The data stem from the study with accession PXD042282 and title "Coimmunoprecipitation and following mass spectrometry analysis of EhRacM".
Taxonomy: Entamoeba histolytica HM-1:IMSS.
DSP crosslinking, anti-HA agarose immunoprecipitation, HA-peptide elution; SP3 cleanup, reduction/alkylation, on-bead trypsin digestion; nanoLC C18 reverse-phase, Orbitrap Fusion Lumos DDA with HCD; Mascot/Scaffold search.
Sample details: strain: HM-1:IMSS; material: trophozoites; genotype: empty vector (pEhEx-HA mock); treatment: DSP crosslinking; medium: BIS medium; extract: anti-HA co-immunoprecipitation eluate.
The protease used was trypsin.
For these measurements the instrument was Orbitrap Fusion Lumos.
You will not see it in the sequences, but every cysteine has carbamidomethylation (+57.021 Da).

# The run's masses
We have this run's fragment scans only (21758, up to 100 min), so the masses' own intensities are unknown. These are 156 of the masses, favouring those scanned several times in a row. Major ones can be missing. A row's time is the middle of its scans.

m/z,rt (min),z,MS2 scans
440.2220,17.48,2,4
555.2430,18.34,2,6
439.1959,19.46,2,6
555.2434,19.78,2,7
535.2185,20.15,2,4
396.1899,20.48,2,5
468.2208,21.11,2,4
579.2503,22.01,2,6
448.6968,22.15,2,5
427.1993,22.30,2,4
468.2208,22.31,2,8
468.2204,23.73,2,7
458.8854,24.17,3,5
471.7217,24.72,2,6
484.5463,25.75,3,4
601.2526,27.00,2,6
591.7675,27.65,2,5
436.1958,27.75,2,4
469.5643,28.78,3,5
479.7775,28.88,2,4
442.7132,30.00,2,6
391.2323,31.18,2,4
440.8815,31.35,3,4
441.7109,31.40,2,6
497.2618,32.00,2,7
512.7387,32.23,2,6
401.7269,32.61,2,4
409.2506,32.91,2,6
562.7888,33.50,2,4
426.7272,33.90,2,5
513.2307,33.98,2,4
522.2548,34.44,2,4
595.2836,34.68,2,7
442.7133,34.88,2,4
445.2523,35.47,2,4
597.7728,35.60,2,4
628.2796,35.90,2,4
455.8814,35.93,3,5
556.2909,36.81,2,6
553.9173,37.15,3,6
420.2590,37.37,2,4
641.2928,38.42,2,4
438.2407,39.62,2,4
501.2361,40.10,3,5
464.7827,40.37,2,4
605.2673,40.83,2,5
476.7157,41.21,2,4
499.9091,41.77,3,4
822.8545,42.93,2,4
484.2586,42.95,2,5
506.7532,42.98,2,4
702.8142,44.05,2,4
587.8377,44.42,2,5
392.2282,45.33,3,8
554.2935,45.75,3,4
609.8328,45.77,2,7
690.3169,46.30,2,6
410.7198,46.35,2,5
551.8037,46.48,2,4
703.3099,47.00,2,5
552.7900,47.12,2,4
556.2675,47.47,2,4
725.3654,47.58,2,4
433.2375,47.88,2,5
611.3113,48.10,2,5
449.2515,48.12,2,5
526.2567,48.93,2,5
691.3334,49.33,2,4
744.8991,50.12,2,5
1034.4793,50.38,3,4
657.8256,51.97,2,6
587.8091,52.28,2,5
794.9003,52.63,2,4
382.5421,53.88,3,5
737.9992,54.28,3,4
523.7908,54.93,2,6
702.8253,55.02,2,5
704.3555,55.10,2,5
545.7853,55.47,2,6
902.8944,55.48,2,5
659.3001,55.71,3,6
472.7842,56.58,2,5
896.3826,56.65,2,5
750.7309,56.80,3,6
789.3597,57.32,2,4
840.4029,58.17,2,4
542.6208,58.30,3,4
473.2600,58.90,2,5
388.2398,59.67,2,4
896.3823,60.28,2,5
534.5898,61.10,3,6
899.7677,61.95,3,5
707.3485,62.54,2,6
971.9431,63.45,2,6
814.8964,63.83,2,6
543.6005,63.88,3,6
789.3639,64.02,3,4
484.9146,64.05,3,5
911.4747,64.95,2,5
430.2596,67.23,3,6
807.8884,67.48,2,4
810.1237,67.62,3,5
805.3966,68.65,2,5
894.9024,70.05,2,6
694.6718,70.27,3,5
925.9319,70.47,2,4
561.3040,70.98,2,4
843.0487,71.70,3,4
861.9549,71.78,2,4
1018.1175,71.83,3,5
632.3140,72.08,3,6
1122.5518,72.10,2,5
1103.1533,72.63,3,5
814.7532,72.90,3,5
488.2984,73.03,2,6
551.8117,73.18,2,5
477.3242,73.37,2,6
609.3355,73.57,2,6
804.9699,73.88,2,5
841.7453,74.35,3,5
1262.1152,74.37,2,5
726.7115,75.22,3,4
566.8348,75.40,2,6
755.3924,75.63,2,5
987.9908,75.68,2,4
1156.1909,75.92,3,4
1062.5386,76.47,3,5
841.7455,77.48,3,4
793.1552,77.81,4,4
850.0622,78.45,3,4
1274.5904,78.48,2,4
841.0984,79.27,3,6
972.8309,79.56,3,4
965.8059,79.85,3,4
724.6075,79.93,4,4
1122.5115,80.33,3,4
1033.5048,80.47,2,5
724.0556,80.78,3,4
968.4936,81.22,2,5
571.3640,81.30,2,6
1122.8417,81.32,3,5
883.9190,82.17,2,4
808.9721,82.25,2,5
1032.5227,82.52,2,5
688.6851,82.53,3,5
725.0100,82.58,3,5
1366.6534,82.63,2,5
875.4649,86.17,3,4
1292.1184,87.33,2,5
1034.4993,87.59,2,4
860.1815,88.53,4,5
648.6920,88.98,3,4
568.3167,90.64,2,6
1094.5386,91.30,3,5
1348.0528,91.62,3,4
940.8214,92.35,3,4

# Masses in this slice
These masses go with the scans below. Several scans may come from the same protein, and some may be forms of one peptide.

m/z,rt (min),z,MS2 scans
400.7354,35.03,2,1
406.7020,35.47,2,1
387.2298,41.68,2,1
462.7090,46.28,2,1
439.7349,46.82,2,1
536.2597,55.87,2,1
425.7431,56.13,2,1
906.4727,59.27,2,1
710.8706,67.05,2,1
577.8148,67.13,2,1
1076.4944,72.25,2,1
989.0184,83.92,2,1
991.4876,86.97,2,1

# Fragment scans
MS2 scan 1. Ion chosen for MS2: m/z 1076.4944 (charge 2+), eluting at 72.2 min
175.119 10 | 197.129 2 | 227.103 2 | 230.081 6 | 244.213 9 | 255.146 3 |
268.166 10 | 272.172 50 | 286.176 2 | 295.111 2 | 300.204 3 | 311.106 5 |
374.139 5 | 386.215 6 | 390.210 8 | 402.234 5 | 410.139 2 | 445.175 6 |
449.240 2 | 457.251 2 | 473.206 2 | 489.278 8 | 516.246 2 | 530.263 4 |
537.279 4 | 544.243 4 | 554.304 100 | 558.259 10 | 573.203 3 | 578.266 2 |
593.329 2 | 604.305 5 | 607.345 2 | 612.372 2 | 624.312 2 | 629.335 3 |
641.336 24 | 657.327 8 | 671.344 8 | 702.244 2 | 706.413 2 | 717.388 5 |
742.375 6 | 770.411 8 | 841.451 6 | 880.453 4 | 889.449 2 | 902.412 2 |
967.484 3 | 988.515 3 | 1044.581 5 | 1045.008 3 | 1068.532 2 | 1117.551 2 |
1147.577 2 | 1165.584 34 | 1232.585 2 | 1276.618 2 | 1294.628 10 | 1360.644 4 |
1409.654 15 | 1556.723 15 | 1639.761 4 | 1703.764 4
First choice: ATIYM[+15.9949]FDEPTSYLDVSQR (0.99)
Explained peaks: y10 at 1165.584, y13 at 1556.723, y12 at 1409.654, y11 at 1294.628, b3-H2O at 268.166, y1 at 175.119, y4 at 489.278, y3 at 390.210, y5 at 604.305, y6 at 717.388, y14-CH4SO at 1639.761, y7 at 880.453, y14 at 1703.764, y8 at 967.484, YM[+15.9949]FD internal at 573.203, b4 at 449.240, y11-H2O at 1276.618, M[+15.9949]FD internal at 410.139, y9 at 1068.532, b3 at 286.176, b5-H2O at 578.266, y10-H2O at 1147.577

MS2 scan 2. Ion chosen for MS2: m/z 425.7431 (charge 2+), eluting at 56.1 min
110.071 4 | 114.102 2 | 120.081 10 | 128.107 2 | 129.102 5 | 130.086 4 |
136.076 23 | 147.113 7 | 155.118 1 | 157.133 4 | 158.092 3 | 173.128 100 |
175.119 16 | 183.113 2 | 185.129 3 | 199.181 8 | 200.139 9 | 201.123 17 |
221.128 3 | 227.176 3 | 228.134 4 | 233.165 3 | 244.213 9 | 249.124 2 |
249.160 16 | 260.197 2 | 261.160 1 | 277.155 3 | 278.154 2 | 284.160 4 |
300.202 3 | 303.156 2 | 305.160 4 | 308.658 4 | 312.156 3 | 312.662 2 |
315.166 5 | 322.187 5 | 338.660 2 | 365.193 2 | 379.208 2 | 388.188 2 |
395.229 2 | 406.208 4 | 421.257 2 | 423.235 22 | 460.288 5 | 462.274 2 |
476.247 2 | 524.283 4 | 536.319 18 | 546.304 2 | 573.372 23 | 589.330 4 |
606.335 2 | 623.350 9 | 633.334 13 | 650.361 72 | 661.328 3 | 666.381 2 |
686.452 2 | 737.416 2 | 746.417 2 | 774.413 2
First choice: SLNITFR (0.99)
Explained peaks: a2 at 173.128, y5 at 650.361, y3 at 423.235, y4 at 536.319, b2 at 201.123, y1 at 175.119, y5-NH3 at 633.334, imm(F) at 120.081, LN-CO internal at 200.139, y2 at 322.187, b3 at 315.166, LN internal at 228.134, y2-NH3 at 305.160, y3-NH3 at 406.208, TF-CO internal at 221.128, y1-NH3 at 158.092, TF internal at 249.124, b2-H2O at 183.113, NITF internal at 476.247, y6-NH3 at 746.417

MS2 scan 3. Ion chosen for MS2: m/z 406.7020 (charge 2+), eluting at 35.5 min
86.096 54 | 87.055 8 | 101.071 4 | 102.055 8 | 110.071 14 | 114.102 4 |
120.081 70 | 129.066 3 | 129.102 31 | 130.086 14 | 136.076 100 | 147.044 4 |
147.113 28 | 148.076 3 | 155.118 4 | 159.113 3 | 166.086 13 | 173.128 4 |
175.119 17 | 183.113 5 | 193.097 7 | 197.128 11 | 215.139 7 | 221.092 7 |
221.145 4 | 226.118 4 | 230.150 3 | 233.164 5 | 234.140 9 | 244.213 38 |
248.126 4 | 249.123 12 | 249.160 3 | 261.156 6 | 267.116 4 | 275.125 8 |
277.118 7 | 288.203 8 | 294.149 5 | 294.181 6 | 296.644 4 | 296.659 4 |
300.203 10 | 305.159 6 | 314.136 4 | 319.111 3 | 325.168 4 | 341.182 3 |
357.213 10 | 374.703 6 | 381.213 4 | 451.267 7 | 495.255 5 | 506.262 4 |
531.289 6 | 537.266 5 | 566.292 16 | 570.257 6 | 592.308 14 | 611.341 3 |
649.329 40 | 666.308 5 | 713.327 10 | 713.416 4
First choice: YGPNSFK (0.99)
Explained peaks: imm(Y) at 136.076, imm(F) at 120.081, y6 at 649.329, y1-H2O at 129.102, y1 at 147.113, y1-NH3 at 130.086, y5 at 592.308, imm(N) at 87.055, b2 at 221.092, a2 at 193.097, y2 at 294.181, y4 at 495.255, y5 2+ at 296.659, y3 at 381.213, y6 2+ at 325.168

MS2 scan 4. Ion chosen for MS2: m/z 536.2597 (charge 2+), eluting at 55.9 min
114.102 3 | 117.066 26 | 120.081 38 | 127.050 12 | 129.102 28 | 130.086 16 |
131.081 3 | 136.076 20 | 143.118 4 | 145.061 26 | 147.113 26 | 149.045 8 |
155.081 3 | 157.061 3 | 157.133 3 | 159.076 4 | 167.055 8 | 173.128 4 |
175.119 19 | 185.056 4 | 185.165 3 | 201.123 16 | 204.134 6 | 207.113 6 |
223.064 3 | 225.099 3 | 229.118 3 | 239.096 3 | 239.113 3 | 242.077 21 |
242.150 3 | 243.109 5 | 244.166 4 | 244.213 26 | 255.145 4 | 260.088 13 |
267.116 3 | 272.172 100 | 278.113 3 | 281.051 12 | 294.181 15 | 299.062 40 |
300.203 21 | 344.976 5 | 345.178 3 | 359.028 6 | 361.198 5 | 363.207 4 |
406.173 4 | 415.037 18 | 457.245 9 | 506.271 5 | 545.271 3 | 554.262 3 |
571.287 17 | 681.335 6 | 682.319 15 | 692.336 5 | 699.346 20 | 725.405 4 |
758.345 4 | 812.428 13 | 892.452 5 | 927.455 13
First choice: GSDLQNYFK (0.99)
Explained peaks: imm(F) at 120.081, y1-H2O at 129.102, b2 at 145.061, a2 at 117.066, y1 at 147.113, b3-H2O at 242.077, y5 at 699.346, imm(Y) at 136.076, y4 at 571.287, DL-CO internal at 201.123, y1-NH3 at 130.086, y2 at 294.181, y5-NH3 at 682.319, b3 at 260.088, y7 at 927.455, y6 at 812.428, b2-H2O at 127.050, y3 at 457.245, QN internal at 243.109, QNY internal at 406.173, y4-NH3 at 554.262, DL internal at 229.118, LQ internal at 242.150, NY internal at 278.113

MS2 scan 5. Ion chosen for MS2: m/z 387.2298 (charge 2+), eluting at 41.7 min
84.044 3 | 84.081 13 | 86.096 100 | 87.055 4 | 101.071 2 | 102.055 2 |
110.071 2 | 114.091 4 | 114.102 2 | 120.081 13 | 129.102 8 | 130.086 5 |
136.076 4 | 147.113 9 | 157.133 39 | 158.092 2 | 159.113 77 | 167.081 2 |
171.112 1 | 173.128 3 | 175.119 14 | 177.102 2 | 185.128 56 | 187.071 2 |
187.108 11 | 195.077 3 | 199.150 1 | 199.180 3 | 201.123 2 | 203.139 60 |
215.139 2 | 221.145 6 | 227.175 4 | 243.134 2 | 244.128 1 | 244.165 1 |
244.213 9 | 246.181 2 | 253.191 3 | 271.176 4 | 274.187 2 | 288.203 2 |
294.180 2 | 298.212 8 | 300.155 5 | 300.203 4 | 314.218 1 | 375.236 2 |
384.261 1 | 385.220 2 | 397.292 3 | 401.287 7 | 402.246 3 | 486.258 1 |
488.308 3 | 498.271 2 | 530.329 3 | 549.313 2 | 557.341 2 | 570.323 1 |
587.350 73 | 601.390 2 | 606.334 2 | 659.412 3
First choice: SVGEILR (0.99)
Explained peaks: imm(L/I) at 86.096, a2 at 159.113, y5 at 587.350, y1 at 175.119, b2 at 187.108, y3 at 401.287, GEI internal at 300.155, IL internal at 227.175, y2-NH3 at 271.176, imm(E-H2O) at 84.044, IL-CO internal at 199.180, y4 at 530.329, y2 at 288.203, y1-NH3 at 158.092, EI internal at 243.134, GE internal at 187.071, y5 2+ at 294.180, imm(E) at 102.055, EI-CO internal at 215.139, b5 at 486.258, y3-NH3 at 384.261, y5-NH3 at 570.323, b3 at 244.128

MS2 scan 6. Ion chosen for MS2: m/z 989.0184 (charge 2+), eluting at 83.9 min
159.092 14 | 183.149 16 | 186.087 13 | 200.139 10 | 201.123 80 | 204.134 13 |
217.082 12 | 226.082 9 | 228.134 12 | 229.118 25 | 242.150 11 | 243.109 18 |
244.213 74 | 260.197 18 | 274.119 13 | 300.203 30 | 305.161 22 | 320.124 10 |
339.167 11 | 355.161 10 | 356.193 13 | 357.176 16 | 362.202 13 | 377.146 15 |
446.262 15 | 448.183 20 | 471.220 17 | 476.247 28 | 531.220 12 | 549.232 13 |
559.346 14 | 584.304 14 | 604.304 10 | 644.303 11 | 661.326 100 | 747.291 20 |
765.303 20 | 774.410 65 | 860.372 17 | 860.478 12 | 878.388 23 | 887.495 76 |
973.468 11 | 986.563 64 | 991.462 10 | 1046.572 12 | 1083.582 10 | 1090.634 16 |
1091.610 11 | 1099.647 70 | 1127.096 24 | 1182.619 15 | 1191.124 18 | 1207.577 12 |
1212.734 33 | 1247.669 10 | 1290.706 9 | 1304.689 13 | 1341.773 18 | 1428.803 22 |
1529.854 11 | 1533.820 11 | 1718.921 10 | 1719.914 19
First choice: AGGFDTSEIIVLLGQNGTGK (0.99)
Explained peaks: y7 at 661.326, y9 at 887.495, y11 at 1099.647, y8 at 774.410, y10 at 986.563, y12 at 1212.734, y5 at 476.247, b9 at 878.388, y14 at 1428.803, b8-H2O at 747.291, b8 at 765.303, b5 at 448.183, y13 at 1341.773, QN internal at 243.109, b9-H2O at 860.372, GGFD internal at 377.146, b3 at 186.087, y4 at 362.202, b6 at 549.232, y2 at 204.134, DT internal at 217.082, b6-H2O at 531.220, y15 at 1529.854, y7-NH3 at 644.303, b10-H2O at 973.468, y6 at 604.304, GFD internal at 320.124

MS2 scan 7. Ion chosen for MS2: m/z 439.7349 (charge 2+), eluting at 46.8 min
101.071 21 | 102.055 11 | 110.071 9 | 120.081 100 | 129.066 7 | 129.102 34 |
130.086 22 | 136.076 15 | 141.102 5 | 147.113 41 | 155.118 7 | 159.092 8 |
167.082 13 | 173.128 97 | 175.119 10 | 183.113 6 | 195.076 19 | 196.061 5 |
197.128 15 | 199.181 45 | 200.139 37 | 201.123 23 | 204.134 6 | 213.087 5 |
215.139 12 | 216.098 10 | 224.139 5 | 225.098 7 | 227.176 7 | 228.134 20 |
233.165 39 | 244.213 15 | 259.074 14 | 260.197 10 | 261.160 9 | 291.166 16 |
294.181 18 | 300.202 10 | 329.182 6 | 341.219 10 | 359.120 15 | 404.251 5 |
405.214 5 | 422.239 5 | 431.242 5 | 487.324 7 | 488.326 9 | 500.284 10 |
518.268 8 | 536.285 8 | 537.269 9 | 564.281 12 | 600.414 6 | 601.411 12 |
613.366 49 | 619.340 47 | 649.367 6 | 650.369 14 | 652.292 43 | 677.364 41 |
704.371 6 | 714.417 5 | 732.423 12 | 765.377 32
First choice: LLDDQFK (0.99)
Explained peaks: imm(F) at 120.081, a2 at 199.181, y5 at 652.292, y1 at 147.113, y1-H2O at 129.102, y6 at 765.377, y1-NH3 at 130.086, imm(Q) at 101.071, y2 at 294.181, DDQ internal at 359.120, y4 at 537.269, b2 at 227.176, y3 at 422.239, y3-NH3 at 405.214
Likely also present: FLTNLSGK, charge 2, m/z 440.25; its peaks: y2 at 204.134, b2 at 261.160, y3 at 291.166, y4 at 404.251, y6 at 619.340, y7 at 732.423

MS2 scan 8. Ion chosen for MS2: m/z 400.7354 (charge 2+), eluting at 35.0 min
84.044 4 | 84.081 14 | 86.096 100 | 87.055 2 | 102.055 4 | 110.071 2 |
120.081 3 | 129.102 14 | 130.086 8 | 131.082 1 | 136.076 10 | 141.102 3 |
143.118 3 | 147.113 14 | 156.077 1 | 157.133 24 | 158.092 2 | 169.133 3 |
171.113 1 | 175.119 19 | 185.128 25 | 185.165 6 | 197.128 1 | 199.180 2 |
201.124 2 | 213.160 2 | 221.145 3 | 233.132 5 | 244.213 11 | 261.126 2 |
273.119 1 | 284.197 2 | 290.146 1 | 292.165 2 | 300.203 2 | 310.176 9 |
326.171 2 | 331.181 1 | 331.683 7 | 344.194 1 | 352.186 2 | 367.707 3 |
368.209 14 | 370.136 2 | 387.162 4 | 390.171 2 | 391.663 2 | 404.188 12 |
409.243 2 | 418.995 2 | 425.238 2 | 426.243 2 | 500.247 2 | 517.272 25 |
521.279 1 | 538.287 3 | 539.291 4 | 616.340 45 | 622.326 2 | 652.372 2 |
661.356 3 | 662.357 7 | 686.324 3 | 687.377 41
First choice: IAVINDR (0.99)
Explained peaks: imm(L/I) at 86.096, y5 at 616.340, y6 at 687.377, b2 at 185.128, y4 at 517.272, a2 at 157.133, y1 at 175.119, y3 at 404.188, VI-CO internal at 185.165, y3-NH3 at 387.162, AV-CO internal at 143.118, b3 at 284.197, VI internal at 213.160, imm(N) at 87.055, y4-NH3 at 500.247, y1-NH3 at 158.092, AV internal at 171.113, y2 at 290.146, y2-NH3 at 273.119, y6 2+ at 344.194

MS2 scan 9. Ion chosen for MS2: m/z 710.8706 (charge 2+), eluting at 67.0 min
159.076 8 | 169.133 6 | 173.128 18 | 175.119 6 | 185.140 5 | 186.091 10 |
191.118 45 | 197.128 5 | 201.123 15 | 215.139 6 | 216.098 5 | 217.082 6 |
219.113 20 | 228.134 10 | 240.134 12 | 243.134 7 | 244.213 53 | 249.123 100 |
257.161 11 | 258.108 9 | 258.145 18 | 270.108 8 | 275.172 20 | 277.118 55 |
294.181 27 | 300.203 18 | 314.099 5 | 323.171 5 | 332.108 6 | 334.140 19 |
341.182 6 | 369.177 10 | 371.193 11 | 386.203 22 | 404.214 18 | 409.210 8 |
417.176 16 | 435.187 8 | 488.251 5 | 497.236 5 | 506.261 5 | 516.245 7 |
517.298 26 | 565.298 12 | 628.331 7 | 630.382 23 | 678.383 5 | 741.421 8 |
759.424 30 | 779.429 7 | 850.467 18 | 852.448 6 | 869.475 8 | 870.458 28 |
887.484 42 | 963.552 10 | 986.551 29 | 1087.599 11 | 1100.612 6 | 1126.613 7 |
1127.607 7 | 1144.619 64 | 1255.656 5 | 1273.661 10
First choice: FEGTVQELLEQK (0.99)
Explained peaks: a2 at 249.123, y10 at 1144.619, b2 at 277.118, y7 at 887.484, y6 at 759.424, y8 at 986.551, y7-NH3 at 870.458, y4 at 517.298, y5 at 630.382, y3-H2O at 386.203, y2 at 275.172, b3 at 334.140, y3 at 404.214, y2-NH3 at 258.145, TV-CO internal at 173.128, b4-H2O at 417.176, TV internal at 201.123, y2-H2O at 257.161, QEL internal at 371.193, y9 at 1087.599, y11 at 1273.661, VQ internal at 228.134, QE internal at 258.108, b4 at 435.187, GT internal at 159.076, y6-H2O at 741.421, y7-H2O at 869.475, y10-H2O 13C at 1127.607, EL internal at 243.134, y10-H2O at 1126.613, b5-H2O at 516.245, y11-H2O 2+ at 628.331, EL-CO internal at 215.139, y11-H2O at 1255.656
Likely also present: FADDTYTDTHIATIGVDFK, charge 3, m/z 710.67; its peaks: b2 at 219.113, y2 at 294.181, y3 at 409.210, y5 at 565.298, y6 at 678.383, y7 at 779.429, y8 at 850.467, y9 at 963.552, y10 at 1100.612

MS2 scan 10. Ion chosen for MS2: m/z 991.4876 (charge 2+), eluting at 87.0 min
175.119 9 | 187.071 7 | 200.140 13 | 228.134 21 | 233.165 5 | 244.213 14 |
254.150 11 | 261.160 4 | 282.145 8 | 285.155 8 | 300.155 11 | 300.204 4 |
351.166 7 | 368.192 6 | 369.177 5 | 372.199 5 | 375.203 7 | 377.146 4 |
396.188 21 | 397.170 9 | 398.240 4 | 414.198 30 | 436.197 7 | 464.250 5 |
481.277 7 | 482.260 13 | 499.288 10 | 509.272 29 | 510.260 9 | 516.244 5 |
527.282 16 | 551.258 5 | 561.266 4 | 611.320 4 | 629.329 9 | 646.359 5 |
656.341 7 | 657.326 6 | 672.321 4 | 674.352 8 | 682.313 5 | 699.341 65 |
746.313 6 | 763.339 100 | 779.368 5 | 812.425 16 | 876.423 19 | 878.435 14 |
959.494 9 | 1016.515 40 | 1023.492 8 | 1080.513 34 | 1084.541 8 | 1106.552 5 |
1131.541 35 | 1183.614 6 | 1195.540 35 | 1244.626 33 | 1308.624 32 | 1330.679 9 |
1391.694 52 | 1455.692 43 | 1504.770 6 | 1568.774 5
First choice: EGINIFLDGFIPTENM[+15.9949]R (0.99)
Explained peaks: y6 at 763.339, y6-CH4SO at 699.341, y12-CH4SO at 1391.694, y12 at 1455.692, y9-CH4SO at 1016.515, y10-CH4SO at 1131.541, y10 at 1195.540, y9 at 1080.513, y11-CH4SO at 1244.626, y11 at 1308.624, b4 at 414.198, b5-H2O at 509.272, IN internal at 228.134, b4-H2O at 396.188, y7 at 876.423, b5 at 527.282, y7-CH4SO at 812.425, IN-CO internal at 200.140, b3 at 300.155, a5 at 499.288, b4-NH3 at 397.170, y8-CH4SO at 959.494, y1 at 175.119, b5-NH3 at 510.260, b6 at 674.352, b3-H2O at 282.145, y8 at 1023.492, GIN internal at 285.155, b2 at 187.071, b6-H2O at 656.341, NIF internal at 375.203, y3 at 436.197, y13-CH4SO at 1504.770, b6-NH3 at 657.326, y6-NH3 at 746.313, y3-CH4SO at 372.199, y13 at 1568.774, IF-CO internal at 233.165, a6 at 646.359, b10 at 1106.552, GINI internal at 398.240, IF internal at 261.160

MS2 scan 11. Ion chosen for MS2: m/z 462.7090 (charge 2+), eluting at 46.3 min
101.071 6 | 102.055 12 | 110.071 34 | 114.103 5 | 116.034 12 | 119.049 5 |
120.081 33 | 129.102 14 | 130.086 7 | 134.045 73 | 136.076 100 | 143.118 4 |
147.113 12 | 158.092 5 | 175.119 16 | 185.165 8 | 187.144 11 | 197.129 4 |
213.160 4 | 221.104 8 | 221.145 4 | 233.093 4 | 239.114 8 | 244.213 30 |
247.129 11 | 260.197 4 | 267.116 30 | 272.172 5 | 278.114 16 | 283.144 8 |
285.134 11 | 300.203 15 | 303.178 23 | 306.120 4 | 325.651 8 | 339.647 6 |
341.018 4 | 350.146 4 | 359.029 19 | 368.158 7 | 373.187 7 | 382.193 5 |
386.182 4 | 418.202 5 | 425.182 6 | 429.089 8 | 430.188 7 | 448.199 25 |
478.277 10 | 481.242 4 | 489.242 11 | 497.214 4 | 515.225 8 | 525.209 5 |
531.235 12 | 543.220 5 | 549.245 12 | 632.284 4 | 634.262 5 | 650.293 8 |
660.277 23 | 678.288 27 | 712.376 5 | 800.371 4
First choice: YFHTELD (0.80) or anything else (0.20)
Explained peaks: imm(Y) at 136.076, y1 at 134.045, imm(H) at 110.071, imm(F) at 120.081, b5 at 678.288, b3 at 448.199, b5-H2O at 660.277, b4 at 549.245, y1-H2O at 116.034, b4-H2O at 531.235, imm(E) at 102.055, FH internal at 285.134, y2 at 247.129, a2 at 283.144, a5 at 650.293, HT internal at 239.114, FHTE internal at 515.225, HT-H2O internal at 221.104, b3-H2O at 430.188, HTE internal at 368.158, b5 2+ at 339.647, HTE-H2O internal at 350.146, FHT internal at 386.182, HTEL internal at 481.242

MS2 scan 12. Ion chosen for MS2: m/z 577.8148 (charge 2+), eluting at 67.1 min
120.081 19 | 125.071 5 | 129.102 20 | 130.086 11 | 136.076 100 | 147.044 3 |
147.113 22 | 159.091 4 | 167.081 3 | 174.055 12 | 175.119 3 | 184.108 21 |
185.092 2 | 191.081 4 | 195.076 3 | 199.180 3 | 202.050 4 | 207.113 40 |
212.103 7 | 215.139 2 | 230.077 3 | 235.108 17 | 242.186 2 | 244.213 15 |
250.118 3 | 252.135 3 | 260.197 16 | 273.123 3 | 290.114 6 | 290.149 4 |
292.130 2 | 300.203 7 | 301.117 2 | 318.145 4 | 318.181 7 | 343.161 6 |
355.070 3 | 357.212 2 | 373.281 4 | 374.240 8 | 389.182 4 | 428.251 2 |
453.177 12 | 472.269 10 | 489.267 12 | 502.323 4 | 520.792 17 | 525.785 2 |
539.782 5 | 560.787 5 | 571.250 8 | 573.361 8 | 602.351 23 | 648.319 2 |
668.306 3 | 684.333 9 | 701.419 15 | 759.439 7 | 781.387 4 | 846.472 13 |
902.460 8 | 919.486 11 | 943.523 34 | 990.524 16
First choice: NPPSWAEIIK (0.99)
Explained peaks: y8 at 943.523, y1 at 147.113, a2 at 184.108, y1-H2O at 129.102, y9 2+ at 520.792, y2 at 260.197, y7 at 846.472, y1-NH3 at 130.086, y8 2+ at 472.269, PSWAEI internal at 684.333, PSWAE internal at 571.250, y5 at 573.361, b2 at 212.103, y6 at 759.439, y4 at 502.323, imm(W) at 159.091, y3 at 373.281, PPSWAE internal at 668.306, b2-NH3 at 195.076, b3-NH3 at 292.130, y2-H2O at 242.186

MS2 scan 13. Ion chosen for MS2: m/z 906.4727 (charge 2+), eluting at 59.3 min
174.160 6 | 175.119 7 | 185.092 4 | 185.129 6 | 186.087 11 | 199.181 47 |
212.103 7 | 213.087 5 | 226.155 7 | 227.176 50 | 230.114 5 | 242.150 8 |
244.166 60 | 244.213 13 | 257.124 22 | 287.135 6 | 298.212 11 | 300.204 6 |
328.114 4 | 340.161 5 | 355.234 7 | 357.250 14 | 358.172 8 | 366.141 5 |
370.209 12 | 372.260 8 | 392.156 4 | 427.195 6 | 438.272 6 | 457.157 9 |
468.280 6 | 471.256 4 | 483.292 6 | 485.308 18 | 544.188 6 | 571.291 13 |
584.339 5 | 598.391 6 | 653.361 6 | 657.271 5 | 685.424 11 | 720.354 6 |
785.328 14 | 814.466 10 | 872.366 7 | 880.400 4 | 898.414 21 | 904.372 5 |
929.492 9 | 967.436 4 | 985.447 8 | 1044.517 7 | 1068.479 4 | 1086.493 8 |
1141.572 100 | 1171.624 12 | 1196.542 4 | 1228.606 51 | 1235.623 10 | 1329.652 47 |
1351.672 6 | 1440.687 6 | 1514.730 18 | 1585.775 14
First choice: LLAGQTSPDDESIQLPK (0.99)
Explained peaks: y10 at 1141.572, y2 at 244.166, y11 at 1228.606, b2 at 227.176, y12 at 1329.652, a2 at 199.181, AGQ internal at 257.124, y4 at 485.308, y14 at 1514.730, y3 at 357.250, y15 at 1585.775, y10 2+ at 571.291, LAGQ internal at 370.209, GQ internal at 186.087, y6 at 685.424, b3 at 298.212, y7 at 814.466, y8 at 929.492, PDDE internal at 457.157, AGQT internal at 358.172, IQ internal at 242.150, y2-H2O at 226.155, y9 at 1044.517, QT-H2O internal at 212.103, b4 at 355.234, PDDES internal at 544.188, b5 at 483.292, y13-H2O 2+ at 720.354, GQT internal at 287.135, LA internal at 185.129, y5 at 598.391, y13-NH3 at 1440.687, y4-NH3 at 468.280, b7-H2O at 653.361, QT internal at 230.114, b6 at 584.339, PDDESI internal at 657.271, PD internal at 213.087, b12-H2O at 1196.542, PDD internal at 328.114, SP internal at 185.092

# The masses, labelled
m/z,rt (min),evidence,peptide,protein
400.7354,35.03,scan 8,IAVINDR,"RNAseL inhibitor-like protein, putative (B1N3P0)"
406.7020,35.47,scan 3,YGPNSFK,"RNAseL inhibitor-like protein, putative (B1N3P0)"
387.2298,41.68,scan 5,SVGEILR,"RNAseL inhibitor-like protein, putative (B1N3P0)"
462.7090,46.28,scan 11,YFHTELD (uncertain),"RNAseL inhibitor-like protein, putative (B1N3P0), if the peptide is right"
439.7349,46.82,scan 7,LLDDQFK,"RNAseL inhibitor-like protein, putative (B1N3P0)"
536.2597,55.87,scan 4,GSDLQNYFK,"RNAseL inhibitor-like protein, putative (B1N3P0)"
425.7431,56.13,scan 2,SLNITFR,"RNAseL inhibitor-like protein, putative (B1N3P0)"
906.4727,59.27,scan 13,LLAGQTSPDDESIQLPK,"RNAseL inhibitor-like protein, putative (B1N3P0)"
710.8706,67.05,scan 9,FEGTVQELLEQK,"RNAseL inhibitor-like protein, putative (B1N3P0)"
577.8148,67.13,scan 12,NPPSWAEIIK,"RNAseL inhibitor-like protein, putative (B1N3P0)"
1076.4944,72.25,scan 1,ATIYM[+15.9949]FDEPTSYLDVSQR,"RNAseL inhibitor-like protein, putative (B1N3P0)"
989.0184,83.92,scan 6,AGGFDTSEIIVLLGQNGTGK,"RNAseL inhibitor-like protein, putative (B1N3P0)"
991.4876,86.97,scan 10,EGINIFLDGFIPTENM[+15.9949]R,"RNAseL inhibitor-like protein, putative (B1N3P0)"

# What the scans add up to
- Scans 1, 2, 3, 4, 5, 6, 7, 8, 9, 10, 12 and 13: 12 peptides of RNAseL inhibitor-like protein, putative (EHI_156200, B1N3P0). These scans cover residues 14-20, 92-98, 141-150, 154-162, 164-170, 190-196, 242-259, 314-330, 416-435, 441-457, 471-482 and 612-618 of its 651 residues. Scan 11 may belong here too.